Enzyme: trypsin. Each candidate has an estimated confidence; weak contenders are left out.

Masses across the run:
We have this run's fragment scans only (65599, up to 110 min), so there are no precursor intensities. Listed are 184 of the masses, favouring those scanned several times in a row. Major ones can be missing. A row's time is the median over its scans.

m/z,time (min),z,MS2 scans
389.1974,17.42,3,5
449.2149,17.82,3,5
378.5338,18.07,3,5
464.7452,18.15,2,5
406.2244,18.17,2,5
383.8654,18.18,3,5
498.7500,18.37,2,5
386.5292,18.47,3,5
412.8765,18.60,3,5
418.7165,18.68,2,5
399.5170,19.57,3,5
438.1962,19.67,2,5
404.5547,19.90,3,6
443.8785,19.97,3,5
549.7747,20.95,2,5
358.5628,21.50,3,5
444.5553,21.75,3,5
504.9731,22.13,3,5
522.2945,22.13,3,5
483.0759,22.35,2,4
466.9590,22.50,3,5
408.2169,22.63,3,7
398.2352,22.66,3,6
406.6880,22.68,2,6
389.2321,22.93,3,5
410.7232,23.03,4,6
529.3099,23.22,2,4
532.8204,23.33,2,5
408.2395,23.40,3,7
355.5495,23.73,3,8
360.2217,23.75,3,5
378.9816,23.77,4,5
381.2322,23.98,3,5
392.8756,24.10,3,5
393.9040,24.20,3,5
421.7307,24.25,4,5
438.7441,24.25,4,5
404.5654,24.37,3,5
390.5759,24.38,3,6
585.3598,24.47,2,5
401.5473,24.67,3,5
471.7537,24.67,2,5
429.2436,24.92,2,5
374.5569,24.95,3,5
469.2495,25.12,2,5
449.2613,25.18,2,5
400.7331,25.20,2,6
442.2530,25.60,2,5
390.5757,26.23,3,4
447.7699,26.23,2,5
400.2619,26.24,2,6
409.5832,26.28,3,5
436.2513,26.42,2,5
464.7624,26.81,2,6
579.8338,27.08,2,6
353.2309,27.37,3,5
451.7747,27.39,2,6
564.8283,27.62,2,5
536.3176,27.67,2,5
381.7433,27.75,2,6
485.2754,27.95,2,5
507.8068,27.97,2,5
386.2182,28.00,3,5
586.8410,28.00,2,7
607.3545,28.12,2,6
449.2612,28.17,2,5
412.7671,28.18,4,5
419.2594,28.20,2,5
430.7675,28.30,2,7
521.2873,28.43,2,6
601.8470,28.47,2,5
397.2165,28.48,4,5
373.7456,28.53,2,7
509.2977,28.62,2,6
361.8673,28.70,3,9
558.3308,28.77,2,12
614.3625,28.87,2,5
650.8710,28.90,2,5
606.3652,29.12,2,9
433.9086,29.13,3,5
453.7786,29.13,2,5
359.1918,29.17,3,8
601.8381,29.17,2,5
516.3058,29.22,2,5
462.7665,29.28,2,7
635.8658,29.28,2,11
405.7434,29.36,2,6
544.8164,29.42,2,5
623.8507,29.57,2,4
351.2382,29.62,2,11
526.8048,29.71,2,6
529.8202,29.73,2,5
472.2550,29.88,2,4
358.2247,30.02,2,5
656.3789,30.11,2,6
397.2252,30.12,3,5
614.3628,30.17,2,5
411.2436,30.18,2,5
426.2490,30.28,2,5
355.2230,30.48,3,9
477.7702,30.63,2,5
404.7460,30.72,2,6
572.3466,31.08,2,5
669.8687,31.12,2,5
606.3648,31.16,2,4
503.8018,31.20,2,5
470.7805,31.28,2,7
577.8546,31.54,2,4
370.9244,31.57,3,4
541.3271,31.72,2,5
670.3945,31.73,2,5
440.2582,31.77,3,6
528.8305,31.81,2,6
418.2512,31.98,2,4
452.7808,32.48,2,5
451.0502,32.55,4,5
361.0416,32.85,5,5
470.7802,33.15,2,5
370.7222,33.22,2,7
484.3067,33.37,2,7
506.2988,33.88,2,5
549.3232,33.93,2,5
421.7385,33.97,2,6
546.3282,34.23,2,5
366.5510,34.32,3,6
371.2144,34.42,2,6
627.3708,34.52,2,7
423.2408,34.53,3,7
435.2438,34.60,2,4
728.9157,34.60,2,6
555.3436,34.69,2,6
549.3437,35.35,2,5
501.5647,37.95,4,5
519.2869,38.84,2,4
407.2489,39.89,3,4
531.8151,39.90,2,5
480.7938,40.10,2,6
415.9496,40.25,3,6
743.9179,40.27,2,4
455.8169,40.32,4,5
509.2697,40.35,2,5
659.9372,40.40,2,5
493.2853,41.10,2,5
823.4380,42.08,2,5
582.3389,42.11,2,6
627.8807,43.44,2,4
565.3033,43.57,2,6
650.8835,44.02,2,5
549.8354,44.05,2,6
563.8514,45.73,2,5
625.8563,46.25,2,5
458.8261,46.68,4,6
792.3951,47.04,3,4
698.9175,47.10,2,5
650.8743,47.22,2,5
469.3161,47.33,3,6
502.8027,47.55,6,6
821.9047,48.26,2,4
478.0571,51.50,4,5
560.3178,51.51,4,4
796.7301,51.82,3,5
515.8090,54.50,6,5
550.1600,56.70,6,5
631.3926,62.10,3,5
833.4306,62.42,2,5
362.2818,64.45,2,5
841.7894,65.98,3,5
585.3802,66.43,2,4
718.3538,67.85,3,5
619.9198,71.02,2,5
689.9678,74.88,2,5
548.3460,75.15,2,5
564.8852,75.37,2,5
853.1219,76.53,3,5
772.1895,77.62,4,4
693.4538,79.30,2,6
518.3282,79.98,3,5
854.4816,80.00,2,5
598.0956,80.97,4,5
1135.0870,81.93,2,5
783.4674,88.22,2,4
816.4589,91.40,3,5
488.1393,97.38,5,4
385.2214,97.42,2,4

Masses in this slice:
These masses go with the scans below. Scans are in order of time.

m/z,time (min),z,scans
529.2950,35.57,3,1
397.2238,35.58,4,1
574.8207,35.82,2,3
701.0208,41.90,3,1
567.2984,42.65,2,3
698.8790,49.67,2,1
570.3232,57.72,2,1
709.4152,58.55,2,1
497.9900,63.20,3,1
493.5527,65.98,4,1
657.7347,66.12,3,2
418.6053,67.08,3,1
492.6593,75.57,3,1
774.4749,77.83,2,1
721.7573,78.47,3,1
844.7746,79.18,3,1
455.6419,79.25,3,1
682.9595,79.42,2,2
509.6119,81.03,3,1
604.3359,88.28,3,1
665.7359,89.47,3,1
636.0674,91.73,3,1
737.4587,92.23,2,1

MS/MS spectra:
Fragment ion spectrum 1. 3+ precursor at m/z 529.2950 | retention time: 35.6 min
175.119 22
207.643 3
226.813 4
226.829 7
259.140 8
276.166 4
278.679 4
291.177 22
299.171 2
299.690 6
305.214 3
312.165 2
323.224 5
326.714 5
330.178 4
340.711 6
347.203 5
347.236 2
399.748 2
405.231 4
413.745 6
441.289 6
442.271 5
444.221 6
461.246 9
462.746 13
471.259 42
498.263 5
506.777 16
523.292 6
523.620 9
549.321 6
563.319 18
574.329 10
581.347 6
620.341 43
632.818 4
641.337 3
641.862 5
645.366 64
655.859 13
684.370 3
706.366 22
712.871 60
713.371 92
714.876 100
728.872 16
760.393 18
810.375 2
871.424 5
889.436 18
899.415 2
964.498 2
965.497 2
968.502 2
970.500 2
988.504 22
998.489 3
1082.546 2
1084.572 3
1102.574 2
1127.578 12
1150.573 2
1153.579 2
ID: [+304.2071]-HRVEDALNATR - 99%
Assignments:
175.119 → y1
259.140 → y2-NH3
276.166 → y2
291.177 → b2-NH3++
299.171 → int ALN
299.690 → b2++
305.214 → tag ion
330.178 → y3-NH3
340.711 → b3-NH3++
347.203 → y3
405.231 → b4-NH3++
413.745 → b4++
442.271 → b1
444.221 → y4-NH3
461.246 → y4
462.746 → b5-NH3++
471.259 → b5++
498.263 → b6-NH3++
506.777 → b6++
523.292 → parent-H2O+++
523.620 → parent-NH3+++
563.319 → b7++
574.329 → y5
581.347 → b2-NH3
620.341 → b8++
645.366 → y6
655.859 → b9++
760.393 → y7
871.424 → y8-H2O
889.436 → y8
970.500 → y9-H2O
988.504 → y9
1127.578 → y10-NH3

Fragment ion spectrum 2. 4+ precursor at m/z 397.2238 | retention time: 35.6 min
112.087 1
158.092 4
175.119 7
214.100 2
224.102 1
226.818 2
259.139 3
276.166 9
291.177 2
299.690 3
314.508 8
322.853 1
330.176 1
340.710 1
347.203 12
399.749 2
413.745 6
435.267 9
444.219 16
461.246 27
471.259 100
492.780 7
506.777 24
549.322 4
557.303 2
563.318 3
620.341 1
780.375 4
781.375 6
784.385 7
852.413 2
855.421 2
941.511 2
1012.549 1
Same neutral mass as scan 1, in a different charge state and at about the same time. Recurring here: that scan's b5++, b6++, b7++, b8++, y1, y2, y3 and y4.
ID: [+304.2071]-HRVEDALNATR - 99%
Assignments:
112.087 → R-NH3 immonium
158.092 → y1-NH3
175.119 → y1
259.139 → y2-NH3
276.166 → y2
291.177 → b2-NH3++
299.690 → b2++
314.508 → b5+++
330.176 → y3-NH3
340.710 → b3-NH3++
347.203 → y3
413.745 → b4++
444.219 → y4-NH3
461.246 → y4
471.259 → b5++
506.777 → b6++
557.303 → y5-NH3
563.318 → b7++
620.341 → b8++
941.511 → b5
1012.549 → b6

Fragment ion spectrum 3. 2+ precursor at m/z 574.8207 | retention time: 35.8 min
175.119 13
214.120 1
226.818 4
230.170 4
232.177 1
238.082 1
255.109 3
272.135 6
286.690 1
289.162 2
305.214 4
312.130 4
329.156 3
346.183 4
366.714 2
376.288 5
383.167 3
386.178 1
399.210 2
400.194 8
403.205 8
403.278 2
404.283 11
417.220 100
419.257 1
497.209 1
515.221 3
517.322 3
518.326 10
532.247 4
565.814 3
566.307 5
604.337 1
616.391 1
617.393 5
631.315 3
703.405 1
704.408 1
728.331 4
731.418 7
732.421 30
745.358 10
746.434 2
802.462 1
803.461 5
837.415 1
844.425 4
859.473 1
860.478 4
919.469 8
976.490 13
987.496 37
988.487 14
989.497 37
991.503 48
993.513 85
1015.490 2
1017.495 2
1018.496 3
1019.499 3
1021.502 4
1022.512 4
ID: [+304.2071]-VNVDAGNR - 99%
Assignments:
175.119 → y1
214.120 → int NV
272.135 → y2-NH3
289.162 → y2
305.214 → tag ion
329.156 → y3-NH3
346.183 → y3
376.288 → a1
399.210 → y4-H2O
400.194 → y4-NH3
404.283 → b1
417.220 → y4
515.221 → y5-NH3
518.326 → b2
532.247 → y5
565.814 → parent-H2O++
566.307 → parent-NH3++
617.393 → b3
631.315 → y6
728.331 → y7-NH3
732.421 → b4
745.358 → y7
803.461 → b5
860.478 → b6

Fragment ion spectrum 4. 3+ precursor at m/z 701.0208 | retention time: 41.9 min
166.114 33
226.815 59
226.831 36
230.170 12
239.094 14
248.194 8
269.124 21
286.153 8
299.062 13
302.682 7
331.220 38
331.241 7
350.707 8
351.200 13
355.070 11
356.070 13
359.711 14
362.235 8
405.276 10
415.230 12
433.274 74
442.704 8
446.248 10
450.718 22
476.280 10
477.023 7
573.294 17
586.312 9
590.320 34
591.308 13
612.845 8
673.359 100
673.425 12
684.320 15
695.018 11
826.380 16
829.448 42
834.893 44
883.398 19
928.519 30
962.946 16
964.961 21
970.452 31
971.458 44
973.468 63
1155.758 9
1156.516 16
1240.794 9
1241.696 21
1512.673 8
ID: [+304.2071]-QPNGQVWSPQNDDRR - 90%
Assignments:
166.114 → y2++
269.124 → int PNG
331.220 → y2
405.276 → a1
433.274 → b1
446.248 → y3
450.718 → y7++
695.018 → parent-H2O+++
826.380 → y14-NH3++
829.448 → b5
834.893 → y14++
883.398 → y7-NH3
928.519 → b6
1156.516 → y9-NH3

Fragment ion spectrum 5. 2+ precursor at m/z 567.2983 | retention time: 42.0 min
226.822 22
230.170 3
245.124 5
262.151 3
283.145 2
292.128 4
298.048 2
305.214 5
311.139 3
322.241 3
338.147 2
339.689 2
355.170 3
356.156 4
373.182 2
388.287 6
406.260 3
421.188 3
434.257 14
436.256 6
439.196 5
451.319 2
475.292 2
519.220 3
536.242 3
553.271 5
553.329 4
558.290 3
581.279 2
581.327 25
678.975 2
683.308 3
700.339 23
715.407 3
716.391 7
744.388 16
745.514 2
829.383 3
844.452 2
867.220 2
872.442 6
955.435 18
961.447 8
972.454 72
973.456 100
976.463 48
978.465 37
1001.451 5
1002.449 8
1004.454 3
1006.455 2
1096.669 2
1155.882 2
ID: no confident match

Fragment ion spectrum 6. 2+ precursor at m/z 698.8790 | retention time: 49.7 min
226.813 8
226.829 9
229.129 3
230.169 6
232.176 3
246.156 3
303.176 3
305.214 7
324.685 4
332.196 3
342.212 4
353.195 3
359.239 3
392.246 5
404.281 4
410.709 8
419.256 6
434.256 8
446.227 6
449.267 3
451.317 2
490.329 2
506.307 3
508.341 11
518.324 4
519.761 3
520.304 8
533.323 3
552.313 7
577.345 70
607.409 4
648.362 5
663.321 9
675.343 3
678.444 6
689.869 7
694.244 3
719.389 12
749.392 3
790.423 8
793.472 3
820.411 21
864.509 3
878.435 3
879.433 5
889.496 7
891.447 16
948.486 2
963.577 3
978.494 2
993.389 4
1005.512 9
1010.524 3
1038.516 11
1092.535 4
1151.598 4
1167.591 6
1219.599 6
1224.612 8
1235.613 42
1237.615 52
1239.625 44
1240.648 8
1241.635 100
ID: [+304.2071]-SGAQGDAFLAR - 99%
Assignments:
229.129 → y2-NH3
246.156 → y2
305.214 → tag ion
332.196 → int AFL
342.212 → y3-NH3
359.239 → y3
392.246 → b1
449.267 → b2
506.307 → y4
520.304 → b3
577.345 → y5
648.362 → b4
675.343 → y6-NH3
689.869 → parent-H2O++
749.392 → y7
820.411 → b6
891.447 → b7
948.486 → y9
1005.512 → y10
1010.524 → a8
1038.516 → b8
1151.598 → b9

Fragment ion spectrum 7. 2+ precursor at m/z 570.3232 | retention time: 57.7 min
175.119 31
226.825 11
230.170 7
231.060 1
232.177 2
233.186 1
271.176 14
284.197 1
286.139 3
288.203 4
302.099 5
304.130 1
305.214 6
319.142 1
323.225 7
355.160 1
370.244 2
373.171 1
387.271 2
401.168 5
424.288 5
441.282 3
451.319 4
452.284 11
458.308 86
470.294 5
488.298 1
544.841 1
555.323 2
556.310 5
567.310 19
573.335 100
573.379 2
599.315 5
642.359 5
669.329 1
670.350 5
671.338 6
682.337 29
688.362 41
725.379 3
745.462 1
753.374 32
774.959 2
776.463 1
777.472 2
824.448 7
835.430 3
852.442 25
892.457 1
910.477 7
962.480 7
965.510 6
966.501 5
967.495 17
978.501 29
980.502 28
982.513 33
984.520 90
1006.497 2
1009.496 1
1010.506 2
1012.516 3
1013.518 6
ID: [+304.2071]-FN[+0.9840]DAVIR - 99%
Assignments:
175.119 → y1
231.060 → int N[+0.9840]D
271.176 → y2-NH3
284.197 → int AVI
286.139 → int DAV
288.203 → y2
302.099 → int N[+0.9840]DA
305.214 → tag ion
370.244 → y3-NH3
387.271 → y3
401.168 → int N[+0.9840]DAV
424.288 → a1
441.282 → y4-NH3
452.284 → b1
458.308 → y4
555.323 → y5-H2O
556.310 → y5-NH3
567.310 → b2
573.335 → y5
670.350 → y6-H2O
671.338 → y6-NH3
682.337 → b3
688.362 → y6
725.379 → a4
753.374 → b4
824.448 → a5
852.442 → b5

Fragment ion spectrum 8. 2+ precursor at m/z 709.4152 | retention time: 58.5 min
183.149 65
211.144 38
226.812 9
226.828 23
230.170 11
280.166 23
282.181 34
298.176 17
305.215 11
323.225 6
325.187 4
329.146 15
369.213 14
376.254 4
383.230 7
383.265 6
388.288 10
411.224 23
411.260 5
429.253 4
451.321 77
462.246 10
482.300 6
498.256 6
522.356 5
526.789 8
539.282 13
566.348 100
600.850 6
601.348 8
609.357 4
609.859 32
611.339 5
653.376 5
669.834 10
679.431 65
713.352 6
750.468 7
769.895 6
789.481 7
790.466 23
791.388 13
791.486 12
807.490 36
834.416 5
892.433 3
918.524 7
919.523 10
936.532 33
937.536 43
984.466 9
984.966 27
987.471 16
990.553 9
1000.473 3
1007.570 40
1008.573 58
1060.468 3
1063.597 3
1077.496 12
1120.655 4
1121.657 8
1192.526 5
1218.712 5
ID: LSPIAEQLDK[+304.2071] - 99%
Assignments:
183.149 → int PI-CO
211.144 → int PI
280.166 → b3-H2O
282.181 → int PIA
298.176 → b3
305.215 → tag ion
329.146 → int AEQ
369.213 → int SPIA
383.265 → a4
411.224 → int PIAE
411.260 → b4
451.321 → y1
482.300 → b5
539.282 → int PIAEQ
566.348 → y2
600.850 → y8-NH3++
601.348 → y8-NH3++ M+1
609.357 → y8++
611.339 → b6
679.431 → y3
789.481 → y4-H2O
790.466 → y4-NH3
807.490 → y4
918.524 → y5-H2O
936.532 → y5
990.553 → y6-NH3
1007.570 → y6
1120.655 → y7

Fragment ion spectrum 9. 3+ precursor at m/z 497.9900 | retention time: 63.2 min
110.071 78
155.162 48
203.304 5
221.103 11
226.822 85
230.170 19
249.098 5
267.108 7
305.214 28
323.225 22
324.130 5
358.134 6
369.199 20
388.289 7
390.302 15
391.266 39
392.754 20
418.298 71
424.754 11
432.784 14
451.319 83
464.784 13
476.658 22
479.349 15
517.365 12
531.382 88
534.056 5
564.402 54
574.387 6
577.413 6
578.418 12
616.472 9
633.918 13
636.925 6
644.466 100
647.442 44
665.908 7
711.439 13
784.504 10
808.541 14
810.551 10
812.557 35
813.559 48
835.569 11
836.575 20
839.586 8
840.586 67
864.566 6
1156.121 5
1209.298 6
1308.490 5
ID: [+304.2071]-LIIHM[+15.9949]IK[+304.2071] - 99%
Assignments:
110.071 → H immonium
305.214 → tag ion
390.302 → a1
391.266 → b4++
392.754 → y4-CH4SO++
418.298 → b1
424.754 → y4++
451.319 → y1
464.784 → b5++
476.658 → parent-CH4SO+++
531.382 → b2
564.402 → y2
616.472 → a3
644.466 → b3
647.442 → y3-CH4SO
711.439 → y3
784.504 → y4-CH4SO
864.566 → b5-CH4SO

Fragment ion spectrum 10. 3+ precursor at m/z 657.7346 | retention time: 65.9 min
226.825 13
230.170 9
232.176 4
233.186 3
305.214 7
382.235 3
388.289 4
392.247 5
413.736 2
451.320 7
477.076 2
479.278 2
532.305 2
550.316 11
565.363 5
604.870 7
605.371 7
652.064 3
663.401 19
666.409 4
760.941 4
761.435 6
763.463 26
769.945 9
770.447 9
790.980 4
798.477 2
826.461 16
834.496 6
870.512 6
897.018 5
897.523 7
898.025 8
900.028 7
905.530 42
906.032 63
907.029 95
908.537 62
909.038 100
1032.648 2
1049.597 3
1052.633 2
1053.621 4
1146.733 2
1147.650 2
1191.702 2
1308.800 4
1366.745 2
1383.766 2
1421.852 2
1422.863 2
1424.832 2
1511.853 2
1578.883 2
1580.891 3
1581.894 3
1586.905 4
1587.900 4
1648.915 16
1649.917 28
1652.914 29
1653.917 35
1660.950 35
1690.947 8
ID: [+304.2071]-SSAIYLLRPTNK[+304.2071] - 99%
Assignments:
305.214 → tag ion
382.235 → y4++
392.247 → b1
451.320 → y1
479.278 → b2
532.305 → b3-H2O
550.316 → b3
565.363 → y2
604.870 → b8++
605.371 → b8++ M+1
652.064 → parent-NH3+++
663.401 → b4
666.409 → y3
760.941 → b11++
763.463 → y4
826.461 → b5
1032.648 → y6
1052.633 → b7
1191.702 → b8-NH3
1308.800 → y8

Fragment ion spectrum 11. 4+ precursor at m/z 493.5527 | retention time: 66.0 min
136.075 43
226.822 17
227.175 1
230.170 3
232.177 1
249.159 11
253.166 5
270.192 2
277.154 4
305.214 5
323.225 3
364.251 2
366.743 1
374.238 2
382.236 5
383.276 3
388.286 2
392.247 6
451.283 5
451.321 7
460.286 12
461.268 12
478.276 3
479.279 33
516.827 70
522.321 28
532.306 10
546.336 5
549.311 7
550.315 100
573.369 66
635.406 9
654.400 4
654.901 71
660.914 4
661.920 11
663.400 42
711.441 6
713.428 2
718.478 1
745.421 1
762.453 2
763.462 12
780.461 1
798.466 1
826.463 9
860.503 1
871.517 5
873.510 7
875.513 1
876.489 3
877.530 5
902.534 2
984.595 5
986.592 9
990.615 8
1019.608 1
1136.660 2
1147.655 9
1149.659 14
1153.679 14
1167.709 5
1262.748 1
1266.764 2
The same neutral mass as scan 10, in a different charge state and at about the same time. Shared peaks include that scan's b1, b2, b3, b4, b5, y1, y4 and y4++.
ID: [+304.2071]-SSAIYLLRPTNK[+304.2071] - 99%
Assignments:
136.075 → Y immonium
227.175 → int LL
249.159 → int IY-CO
270.192 → int LR
277.154 → int IY
305.214 → tag ion
364.251 → a1
382.236 → y4++
383.276 → int LLR
392.247 → b1
451.283 → a2
451.321 → y1
460.286 → y5++
461.268 → b2-H2O
479.279 → b2
516.827 → y6++
522.321 → a3
532.306 → b3-H2O
546.336 → int YLLR
550.315 → b3
573.369 → y7++
635.406 → a4
654.901 → y8++
663.400 → b4
711.441 → y9++
763.462 → y4
798.466 → a5
826.463 → b5
902.534 → y5-NH3

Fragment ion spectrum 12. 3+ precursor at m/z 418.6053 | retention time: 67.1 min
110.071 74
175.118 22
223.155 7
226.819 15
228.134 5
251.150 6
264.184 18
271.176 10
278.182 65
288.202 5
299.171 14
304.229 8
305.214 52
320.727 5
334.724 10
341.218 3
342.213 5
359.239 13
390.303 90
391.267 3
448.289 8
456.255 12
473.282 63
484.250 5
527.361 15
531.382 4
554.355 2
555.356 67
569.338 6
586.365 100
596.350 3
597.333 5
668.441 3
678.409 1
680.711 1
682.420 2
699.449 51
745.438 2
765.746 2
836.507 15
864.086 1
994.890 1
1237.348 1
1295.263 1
ID: [+304.2071]-IHLLNALR - 99%
Assignments:
110.071 → H immonium
175.118 → y1
223.155 → int HL-CO
228.134 → int LN
251.150 → int HL
271.176 → y2-NH3
278.182 → b2++
288.202 → y2
299.171 → int LNA
305.214 → tag ion
334.724 → b3++
341.218 → int LLN
342.213 → y3-NH3
359.239 → y3
390.303 → a1
391.267 → b4++
448.289 → b5++
456.255 → y4-NH3
473.282 → y4
527.361 → a2
555.356 → b2
569.338 → y5-NH3
586.365 → y5
668.441 → b3
682.420 → y6-NH3
699.449 → y6
836.507 → y7

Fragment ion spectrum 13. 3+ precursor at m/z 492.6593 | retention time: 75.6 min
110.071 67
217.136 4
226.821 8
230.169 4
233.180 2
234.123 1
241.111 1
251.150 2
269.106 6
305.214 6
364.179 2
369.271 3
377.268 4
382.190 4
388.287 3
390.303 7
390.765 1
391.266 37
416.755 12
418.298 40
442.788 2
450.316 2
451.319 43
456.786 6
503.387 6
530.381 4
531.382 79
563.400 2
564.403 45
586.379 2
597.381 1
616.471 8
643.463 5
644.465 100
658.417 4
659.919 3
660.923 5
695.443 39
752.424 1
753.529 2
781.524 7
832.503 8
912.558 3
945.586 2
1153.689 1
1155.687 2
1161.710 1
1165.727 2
Relative to scan 9, the neutral mass is about 15.99 Da lighter. Recurring here: scan 9's b1, b2, b3, b4++, y1 and y2. Shifted by that mass, divided by the ion's charge: scan 9's b5++ to 456.786, y3 to 695.443, y4++ to 416.755.
ID: [+304.2071]-LIIHMIK[+304.2071] - 99%
Assignments:
110.071 → H immonium
241.111 → int HM-CO
251.150 → int IH
269.106 → int HM
305.214 → tag ion
382.190 → int IHM
390.303 → a1
391.266 → b4++
416.755 → y4++
418.298 → b1
451.319 → y1
456.786 → b5++
503.387 → a2
531.382 → b2
564.403 → y2
616.471 → a3
644.465 → b3
695.443 → y3
753.529 → a4
781.524 → b4
832.503 → y4
912.558 → b5
945.586 → y5

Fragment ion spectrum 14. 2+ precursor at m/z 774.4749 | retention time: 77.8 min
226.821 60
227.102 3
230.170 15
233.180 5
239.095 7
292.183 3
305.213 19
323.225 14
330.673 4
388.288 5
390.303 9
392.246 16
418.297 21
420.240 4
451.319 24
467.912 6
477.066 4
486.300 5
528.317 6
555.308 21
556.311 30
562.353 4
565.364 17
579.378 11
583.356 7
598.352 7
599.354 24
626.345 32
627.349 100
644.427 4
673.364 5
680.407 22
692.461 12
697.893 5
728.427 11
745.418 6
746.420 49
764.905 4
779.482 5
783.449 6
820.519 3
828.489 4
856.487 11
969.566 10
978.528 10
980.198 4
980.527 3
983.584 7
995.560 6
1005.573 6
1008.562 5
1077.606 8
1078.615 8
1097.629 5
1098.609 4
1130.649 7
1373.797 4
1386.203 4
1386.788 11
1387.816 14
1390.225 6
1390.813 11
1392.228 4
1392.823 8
ID: [+304.2071]-LFYQLQK[+304.2071] - 99%
Assignments:
305.213 → tag ion
390.303 → a1
418.297 → b1
451.319 → y1
562.353 → y2-NH3
565.364 → b2
579.378 → y2
692.461 → y3
728.427 → b3
820.519 → y4
828.489 → a4
856.487 → b4
969.566 → b5
983.584 → y5
1097.629 → b6
1130.649 → y6

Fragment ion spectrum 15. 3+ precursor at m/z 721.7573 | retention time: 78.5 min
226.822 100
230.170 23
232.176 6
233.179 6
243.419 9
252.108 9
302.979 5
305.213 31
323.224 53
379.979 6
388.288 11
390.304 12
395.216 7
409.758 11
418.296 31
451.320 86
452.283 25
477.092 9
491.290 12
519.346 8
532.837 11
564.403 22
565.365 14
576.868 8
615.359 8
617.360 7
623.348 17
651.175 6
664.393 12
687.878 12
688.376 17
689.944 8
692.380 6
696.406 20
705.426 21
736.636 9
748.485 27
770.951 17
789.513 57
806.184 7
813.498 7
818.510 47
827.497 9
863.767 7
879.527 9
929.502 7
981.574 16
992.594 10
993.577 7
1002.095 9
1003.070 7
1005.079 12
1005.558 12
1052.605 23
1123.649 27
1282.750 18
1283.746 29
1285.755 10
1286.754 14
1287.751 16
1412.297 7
ID: [+304.2071]-ITWLYAAHNPQLK[+304.2071] - 99%
Assignments:
305.213 → tag ion
390.304 → a1
418.296 → b1
451.320 → y1
452.283 → y5++
519.346 → b2
564.403 → y2
687.878 → b9++
688.376 → b9++ M+1
705.426 → b3
789.513 → y4
818.510 → b4
981.574 → b5
1052.605 → b6
1123.649 → b7

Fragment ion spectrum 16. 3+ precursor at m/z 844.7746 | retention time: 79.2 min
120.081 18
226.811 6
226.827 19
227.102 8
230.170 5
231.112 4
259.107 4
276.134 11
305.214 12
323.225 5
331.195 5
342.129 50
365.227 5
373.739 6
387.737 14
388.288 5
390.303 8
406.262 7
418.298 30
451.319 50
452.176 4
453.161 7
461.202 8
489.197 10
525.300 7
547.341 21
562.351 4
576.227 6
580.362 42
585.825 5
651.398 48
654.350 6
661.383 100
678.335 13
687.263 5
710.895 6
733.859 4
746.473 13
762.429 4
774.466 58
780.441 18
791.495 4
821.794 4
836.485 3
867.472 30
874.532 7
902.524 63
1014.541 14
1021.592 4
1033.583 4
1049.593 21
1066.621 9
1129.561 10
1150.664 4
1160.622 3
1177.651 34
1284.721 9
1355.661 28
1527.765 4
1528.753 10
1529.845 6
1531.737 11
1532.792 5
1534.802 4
ID: [+304.2071]-IENIQFQPEDFSEAEK[+304.2071] - 99%
Assignments:
120.081 → F immonium
227.102 → int PE
276.134 → int QF
305.214 → tag ion
342.129 → int PED
390.303 → a1
418.298 → b1
451.319 → y1
489.197 → int PEDF
547.341 → b2
562.351 → y2-H2O
576.227 → int PEDFS
580.362 → y2
651.398 → y3
661.383 → b3
678.335 → y9++
746.473 → a4
762.429 → y4-H2O
774.466 → b4
780.441 → y4
867.472 → y5
874.532 → a5
902.524 → b5
1014.541 → y6
1021.592 → a6
1049.593 → b6
1129.561 → y7
1160.622 → b7-NH3
1177.651 → b7
1355.661 → y9

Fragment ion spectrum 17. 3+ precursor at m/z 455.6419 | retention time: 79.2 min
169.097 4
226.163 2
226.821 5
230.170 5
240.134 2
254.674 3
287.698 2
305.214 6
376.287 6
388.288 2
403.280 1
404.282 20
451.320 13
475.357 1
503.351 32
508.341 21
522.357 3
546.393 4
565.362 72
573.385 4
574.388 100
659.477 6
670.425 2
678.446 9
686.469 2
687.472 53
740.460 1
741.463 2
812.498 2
ID: [+304.2071]-VVALLGGK[+304.2071] - 99%
Assignments:
226.163 → y1++
254.674 → y2++
305.214 → tag ion
376.287 → a1
404.282 → b1
451.320 → y1
475.357 → a2
503.351 → b2
508.341 → y2
546.393 → a3
565.362 → y3
574.388 → b3
659.477 → a4
678.446 → y4
687.472 → b4

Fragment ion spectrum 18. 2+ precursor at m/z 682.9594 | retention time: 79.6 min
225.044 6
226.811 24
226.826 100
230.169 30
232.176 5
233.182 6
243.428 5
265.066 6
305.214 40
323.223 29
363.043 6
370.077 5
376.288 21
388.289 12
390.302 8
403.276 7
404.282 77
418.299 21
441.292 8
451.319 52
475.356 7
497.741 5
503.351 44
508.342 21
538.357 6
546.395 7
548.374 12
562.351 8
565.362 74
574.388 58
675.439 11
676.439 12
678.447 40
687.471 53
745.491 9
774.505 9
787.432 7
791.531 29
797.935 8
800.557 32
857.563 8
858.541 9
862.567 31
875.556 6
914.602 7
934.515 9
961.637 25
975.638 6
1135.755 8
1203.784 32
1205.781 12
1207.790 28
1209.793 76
The same neutral mass as scan 17, in a different charge state and at about the same time. Shared peaks include scan 17's b1, b2, b3, b4, y1, y2, y3 and y4.
ID: [+304.2071]-VVALLGGK[+304.2071] - 99%
Assignments:
305.214 → tag ion
376.288 → a1
404.282 → b1
451.319 → y1
475.356 → a2
503.351 → b2
508.342 → y2
546.395 → a3
565.362 → y3
574.388 → b3
678.447 → y4
687.471 → b4
774.505 → y5-NH3
791.531 → y5
800.557 → b5
862.567 → y6
914.602 → b7
961.637 → y7

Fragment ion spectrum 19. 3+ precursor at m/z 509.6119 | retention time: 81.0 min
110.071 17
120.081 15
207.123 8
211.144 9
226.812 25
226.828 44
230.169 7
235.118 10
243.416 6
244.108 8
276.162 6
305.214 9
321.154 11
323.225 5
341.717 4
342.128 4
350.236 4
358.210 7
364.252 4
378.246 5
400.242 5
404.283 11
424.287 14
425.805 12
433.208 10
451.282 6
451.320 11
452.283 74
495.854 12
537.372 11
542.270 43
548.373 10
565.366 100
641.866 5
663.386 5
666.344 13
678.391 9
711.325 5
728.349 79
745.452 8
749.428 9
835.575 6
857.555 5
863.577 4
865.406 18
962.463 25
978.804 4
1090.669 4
ID: [+304.2071]-FLPHWGFYR - 90%
Assignments:
110.071 → H immonium
120.081 → F immonium
207.123 → int PH-CO
211.144 → int LP
235.118 → int PH
244.108 → int WG
305.214 → tag ion
321.154 → y2-NH3
400.242 → b4++
424.287 → a1
433.208 → y6++
452.283 → b1
537.372 → a2
542.270 → y4
565.366 → b2
711.325 → y5-NH3
728.349 → y5
865.406 → y6
962.463 → y7

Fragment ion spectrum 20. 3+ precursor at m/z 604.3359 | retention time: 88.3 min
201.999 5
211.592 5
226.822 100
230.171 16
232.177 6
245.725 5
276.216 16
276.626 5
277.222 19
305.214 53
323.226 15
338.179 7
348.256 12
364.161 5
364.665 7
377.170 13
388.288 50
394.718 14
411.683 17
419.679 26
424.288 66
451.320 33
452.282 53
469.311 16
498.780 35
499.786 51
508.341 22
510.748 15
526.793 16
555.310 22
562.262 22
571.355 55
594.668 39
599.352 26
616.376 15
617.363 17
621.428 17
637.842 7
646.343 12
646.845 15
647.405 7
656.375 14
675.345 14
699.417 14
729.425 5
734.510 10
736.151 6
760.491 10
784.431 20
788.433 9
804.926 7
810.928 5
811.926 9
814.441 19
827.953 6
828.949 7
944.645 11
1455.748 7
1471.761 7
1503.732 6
ID: unidentified

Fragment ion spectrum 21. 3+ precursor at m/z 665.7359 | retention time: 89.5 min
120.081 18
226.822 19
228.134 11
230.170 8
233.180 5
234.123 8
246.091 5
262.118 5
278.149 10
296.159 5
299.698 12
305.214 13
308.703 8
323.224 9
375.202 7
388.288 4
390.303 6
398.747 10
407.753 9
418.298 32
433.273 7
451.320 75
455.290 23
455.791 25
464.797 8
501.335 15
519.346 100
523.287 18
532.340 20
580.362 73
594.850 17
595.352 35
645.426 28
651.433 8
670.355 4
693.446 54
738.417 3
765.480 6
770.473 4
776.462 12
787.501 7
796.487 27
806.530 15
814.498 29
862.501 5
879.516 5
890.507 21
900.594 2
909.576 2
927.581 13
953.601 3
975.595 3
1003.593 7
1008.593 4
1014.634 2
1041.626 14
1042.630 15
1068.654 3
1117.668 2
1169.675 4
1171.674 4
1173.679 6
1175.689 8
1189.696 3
ID: [+304.2071]-QVLMNLLNNSLK[+304.2071] - 99%
Assignments:
305.214 → tag ion
433.273 → b1
451.320 → y1
532.340 → b2
645.426 → b3
651.433 → y3
765.480 → y4
776.462 → b4
862.501 → y5-NH3
879.516 → y5
890.507 → b5
975.595 → a6
1003.593 → b6
Another precursor seems to contribute: [+304.2071]-ITPPTLNFLIEK[+304.2071], charge 3, m/z 665.41; its peaks: b2 519.346, y2 580.362, y3 693.446, y4 806.530, b5 814.498, b6 927.581, y5 953.601, b7 1041.626

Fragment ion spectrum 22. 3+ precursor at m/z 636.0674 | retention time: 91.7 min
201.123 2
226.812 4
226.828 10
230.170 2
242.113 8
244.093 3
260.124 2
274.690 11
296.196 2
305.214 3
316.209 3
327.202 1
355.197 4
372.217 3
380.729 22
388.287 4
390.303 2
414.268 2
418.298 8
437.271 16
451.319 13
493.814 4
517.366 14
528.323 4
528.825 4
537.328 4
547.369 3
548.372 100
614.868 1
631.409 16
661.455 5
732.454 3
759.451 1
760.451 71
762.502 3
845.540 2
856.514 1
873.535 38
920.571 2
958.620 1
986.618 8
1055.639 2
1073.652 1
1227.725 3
ID: [+304.2071]-LVNELLSATLPK[+304.2071] - 99%
Assignments:
201.123 → int LS
242.113 → int SAT-H2O
244.093 → int NE
260.124 → int SAT
274.690 → y2++
305.214 → tag ion
390.303 → a1
418.298 → b1
451.319 → y1
517.366 → b2
548.372 → y2
631.409 → b3
661.455 → y3
732.454 → a4
760.451 → b4
762.502 → y4
845.540 → a5
856.514 → b5-NH3
873.535 → b5
920.571 → y6
958.620 → a6
986.618 → b6
1055.639 → b7-H2O
1073.652 → b7
1227.725 → b9-H2O

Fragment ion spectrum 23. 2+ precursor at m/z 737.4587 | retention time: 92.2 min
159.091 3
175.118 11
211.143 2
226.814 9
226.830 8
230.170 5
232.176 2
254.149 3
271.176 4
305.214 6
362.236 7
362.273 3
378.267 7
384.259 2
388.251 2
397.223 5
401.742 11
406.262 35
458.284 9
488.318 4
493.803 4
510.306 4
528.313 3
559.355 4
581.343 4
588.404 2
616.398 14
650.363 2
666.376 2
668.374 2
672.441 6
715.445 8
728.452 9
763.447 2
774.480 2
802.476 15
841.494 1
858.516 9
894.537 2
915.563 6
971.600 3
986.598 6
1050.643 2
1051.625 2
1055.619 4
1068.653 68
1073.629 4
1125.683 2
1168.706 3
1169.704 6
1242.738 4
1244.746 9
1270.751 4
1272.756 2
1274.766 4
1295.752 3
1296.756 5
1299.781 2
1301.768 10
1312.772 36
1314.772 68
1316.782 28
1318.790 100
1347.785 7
ID: [+304.2071]-TPLWLASLIR - 99%
Assignments:
159.091 → W immonium
175.118 → y1
271.176 → y2-NH3
305.214 → tag ion
378.267 → a1
384.259 → y3-NH3
397.223 → int PLW
406.262 → b1
488.318 → y4
510.306 → int PLWL
559.355 → y5
581.343 → int PLWLA
588.404 → a3
616.398 → b3
668.374 → int PLWLAS
672.441 → y6
728.452 → parent-H2O++
774.480 → a4
802.476 → b4
841.494 → y7-NH3
858.516 → y7
915.563 → b5
971.600 → y8
986.598 → b6
1050.643 → y9-H2O
1051.625 → y9-NH3
1055.619 → b7-H2O
1068.653 → y9
1073.629 → b7
1168.706 → b8-H2O

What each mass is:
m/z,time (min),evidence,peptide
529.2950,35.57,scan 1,[+304.2071]-HRVEDALNATR
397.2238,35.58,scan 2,[+304.2071]-HRVEDALNATR
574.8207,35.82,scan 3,[+304.2071]-VNVDAGNR
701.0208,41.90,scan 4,[+304.2071]-QPNGQVWSPQNDDRR
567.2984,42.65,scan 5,unknown
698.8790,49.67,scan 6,[+304.2071]-SGAQGDAFLAR
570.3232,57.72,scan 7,[+304.2071]-FN[+0.9840]DAVIR
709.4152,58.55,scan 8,LSPIAEQLDK[+304.2071]
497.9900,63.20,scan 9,[+304.2071]-LIIHM[+15.9949]IK[+304.2071]
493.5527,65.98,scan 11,[+304.2071]-SSAIYLLRPTNK[+304.2071]
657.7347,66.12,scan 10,[+304.2071]-SSAIYLLRPTNK[+304.2071]
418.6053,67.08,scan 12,[+304.2071]-IHLLNALR
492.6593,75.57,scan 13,[+304.2071]-LIIHMIK[+304.2071]
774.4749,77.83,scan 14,[+304.2071]-LFYQLQK[+304.2071]
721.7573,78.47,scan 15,[+304.2071]-ITWLYAAHNPQLK[+304.2071]
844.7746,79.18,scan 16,[+304.2071]-IENIQFQPEDFSEAEK[+304.2071]
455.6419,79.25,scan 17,[+304.2071]-VVALLGGK[+304.2071]
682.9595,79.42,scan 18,[+304.2071]-VVALLGGK[+304.2071]
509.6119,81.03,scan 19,[+304.2071]-FLPHWGFYR
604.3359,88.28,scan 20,unknown
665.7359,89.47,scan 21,[+304.2071]-QVLMNLLNNSLK[+304.2071]
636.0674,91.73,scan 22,[+304.2071]-LVNELLSATLPK[+304.2071]
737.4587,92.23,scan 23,[+304.2071]-TPLWLASLIR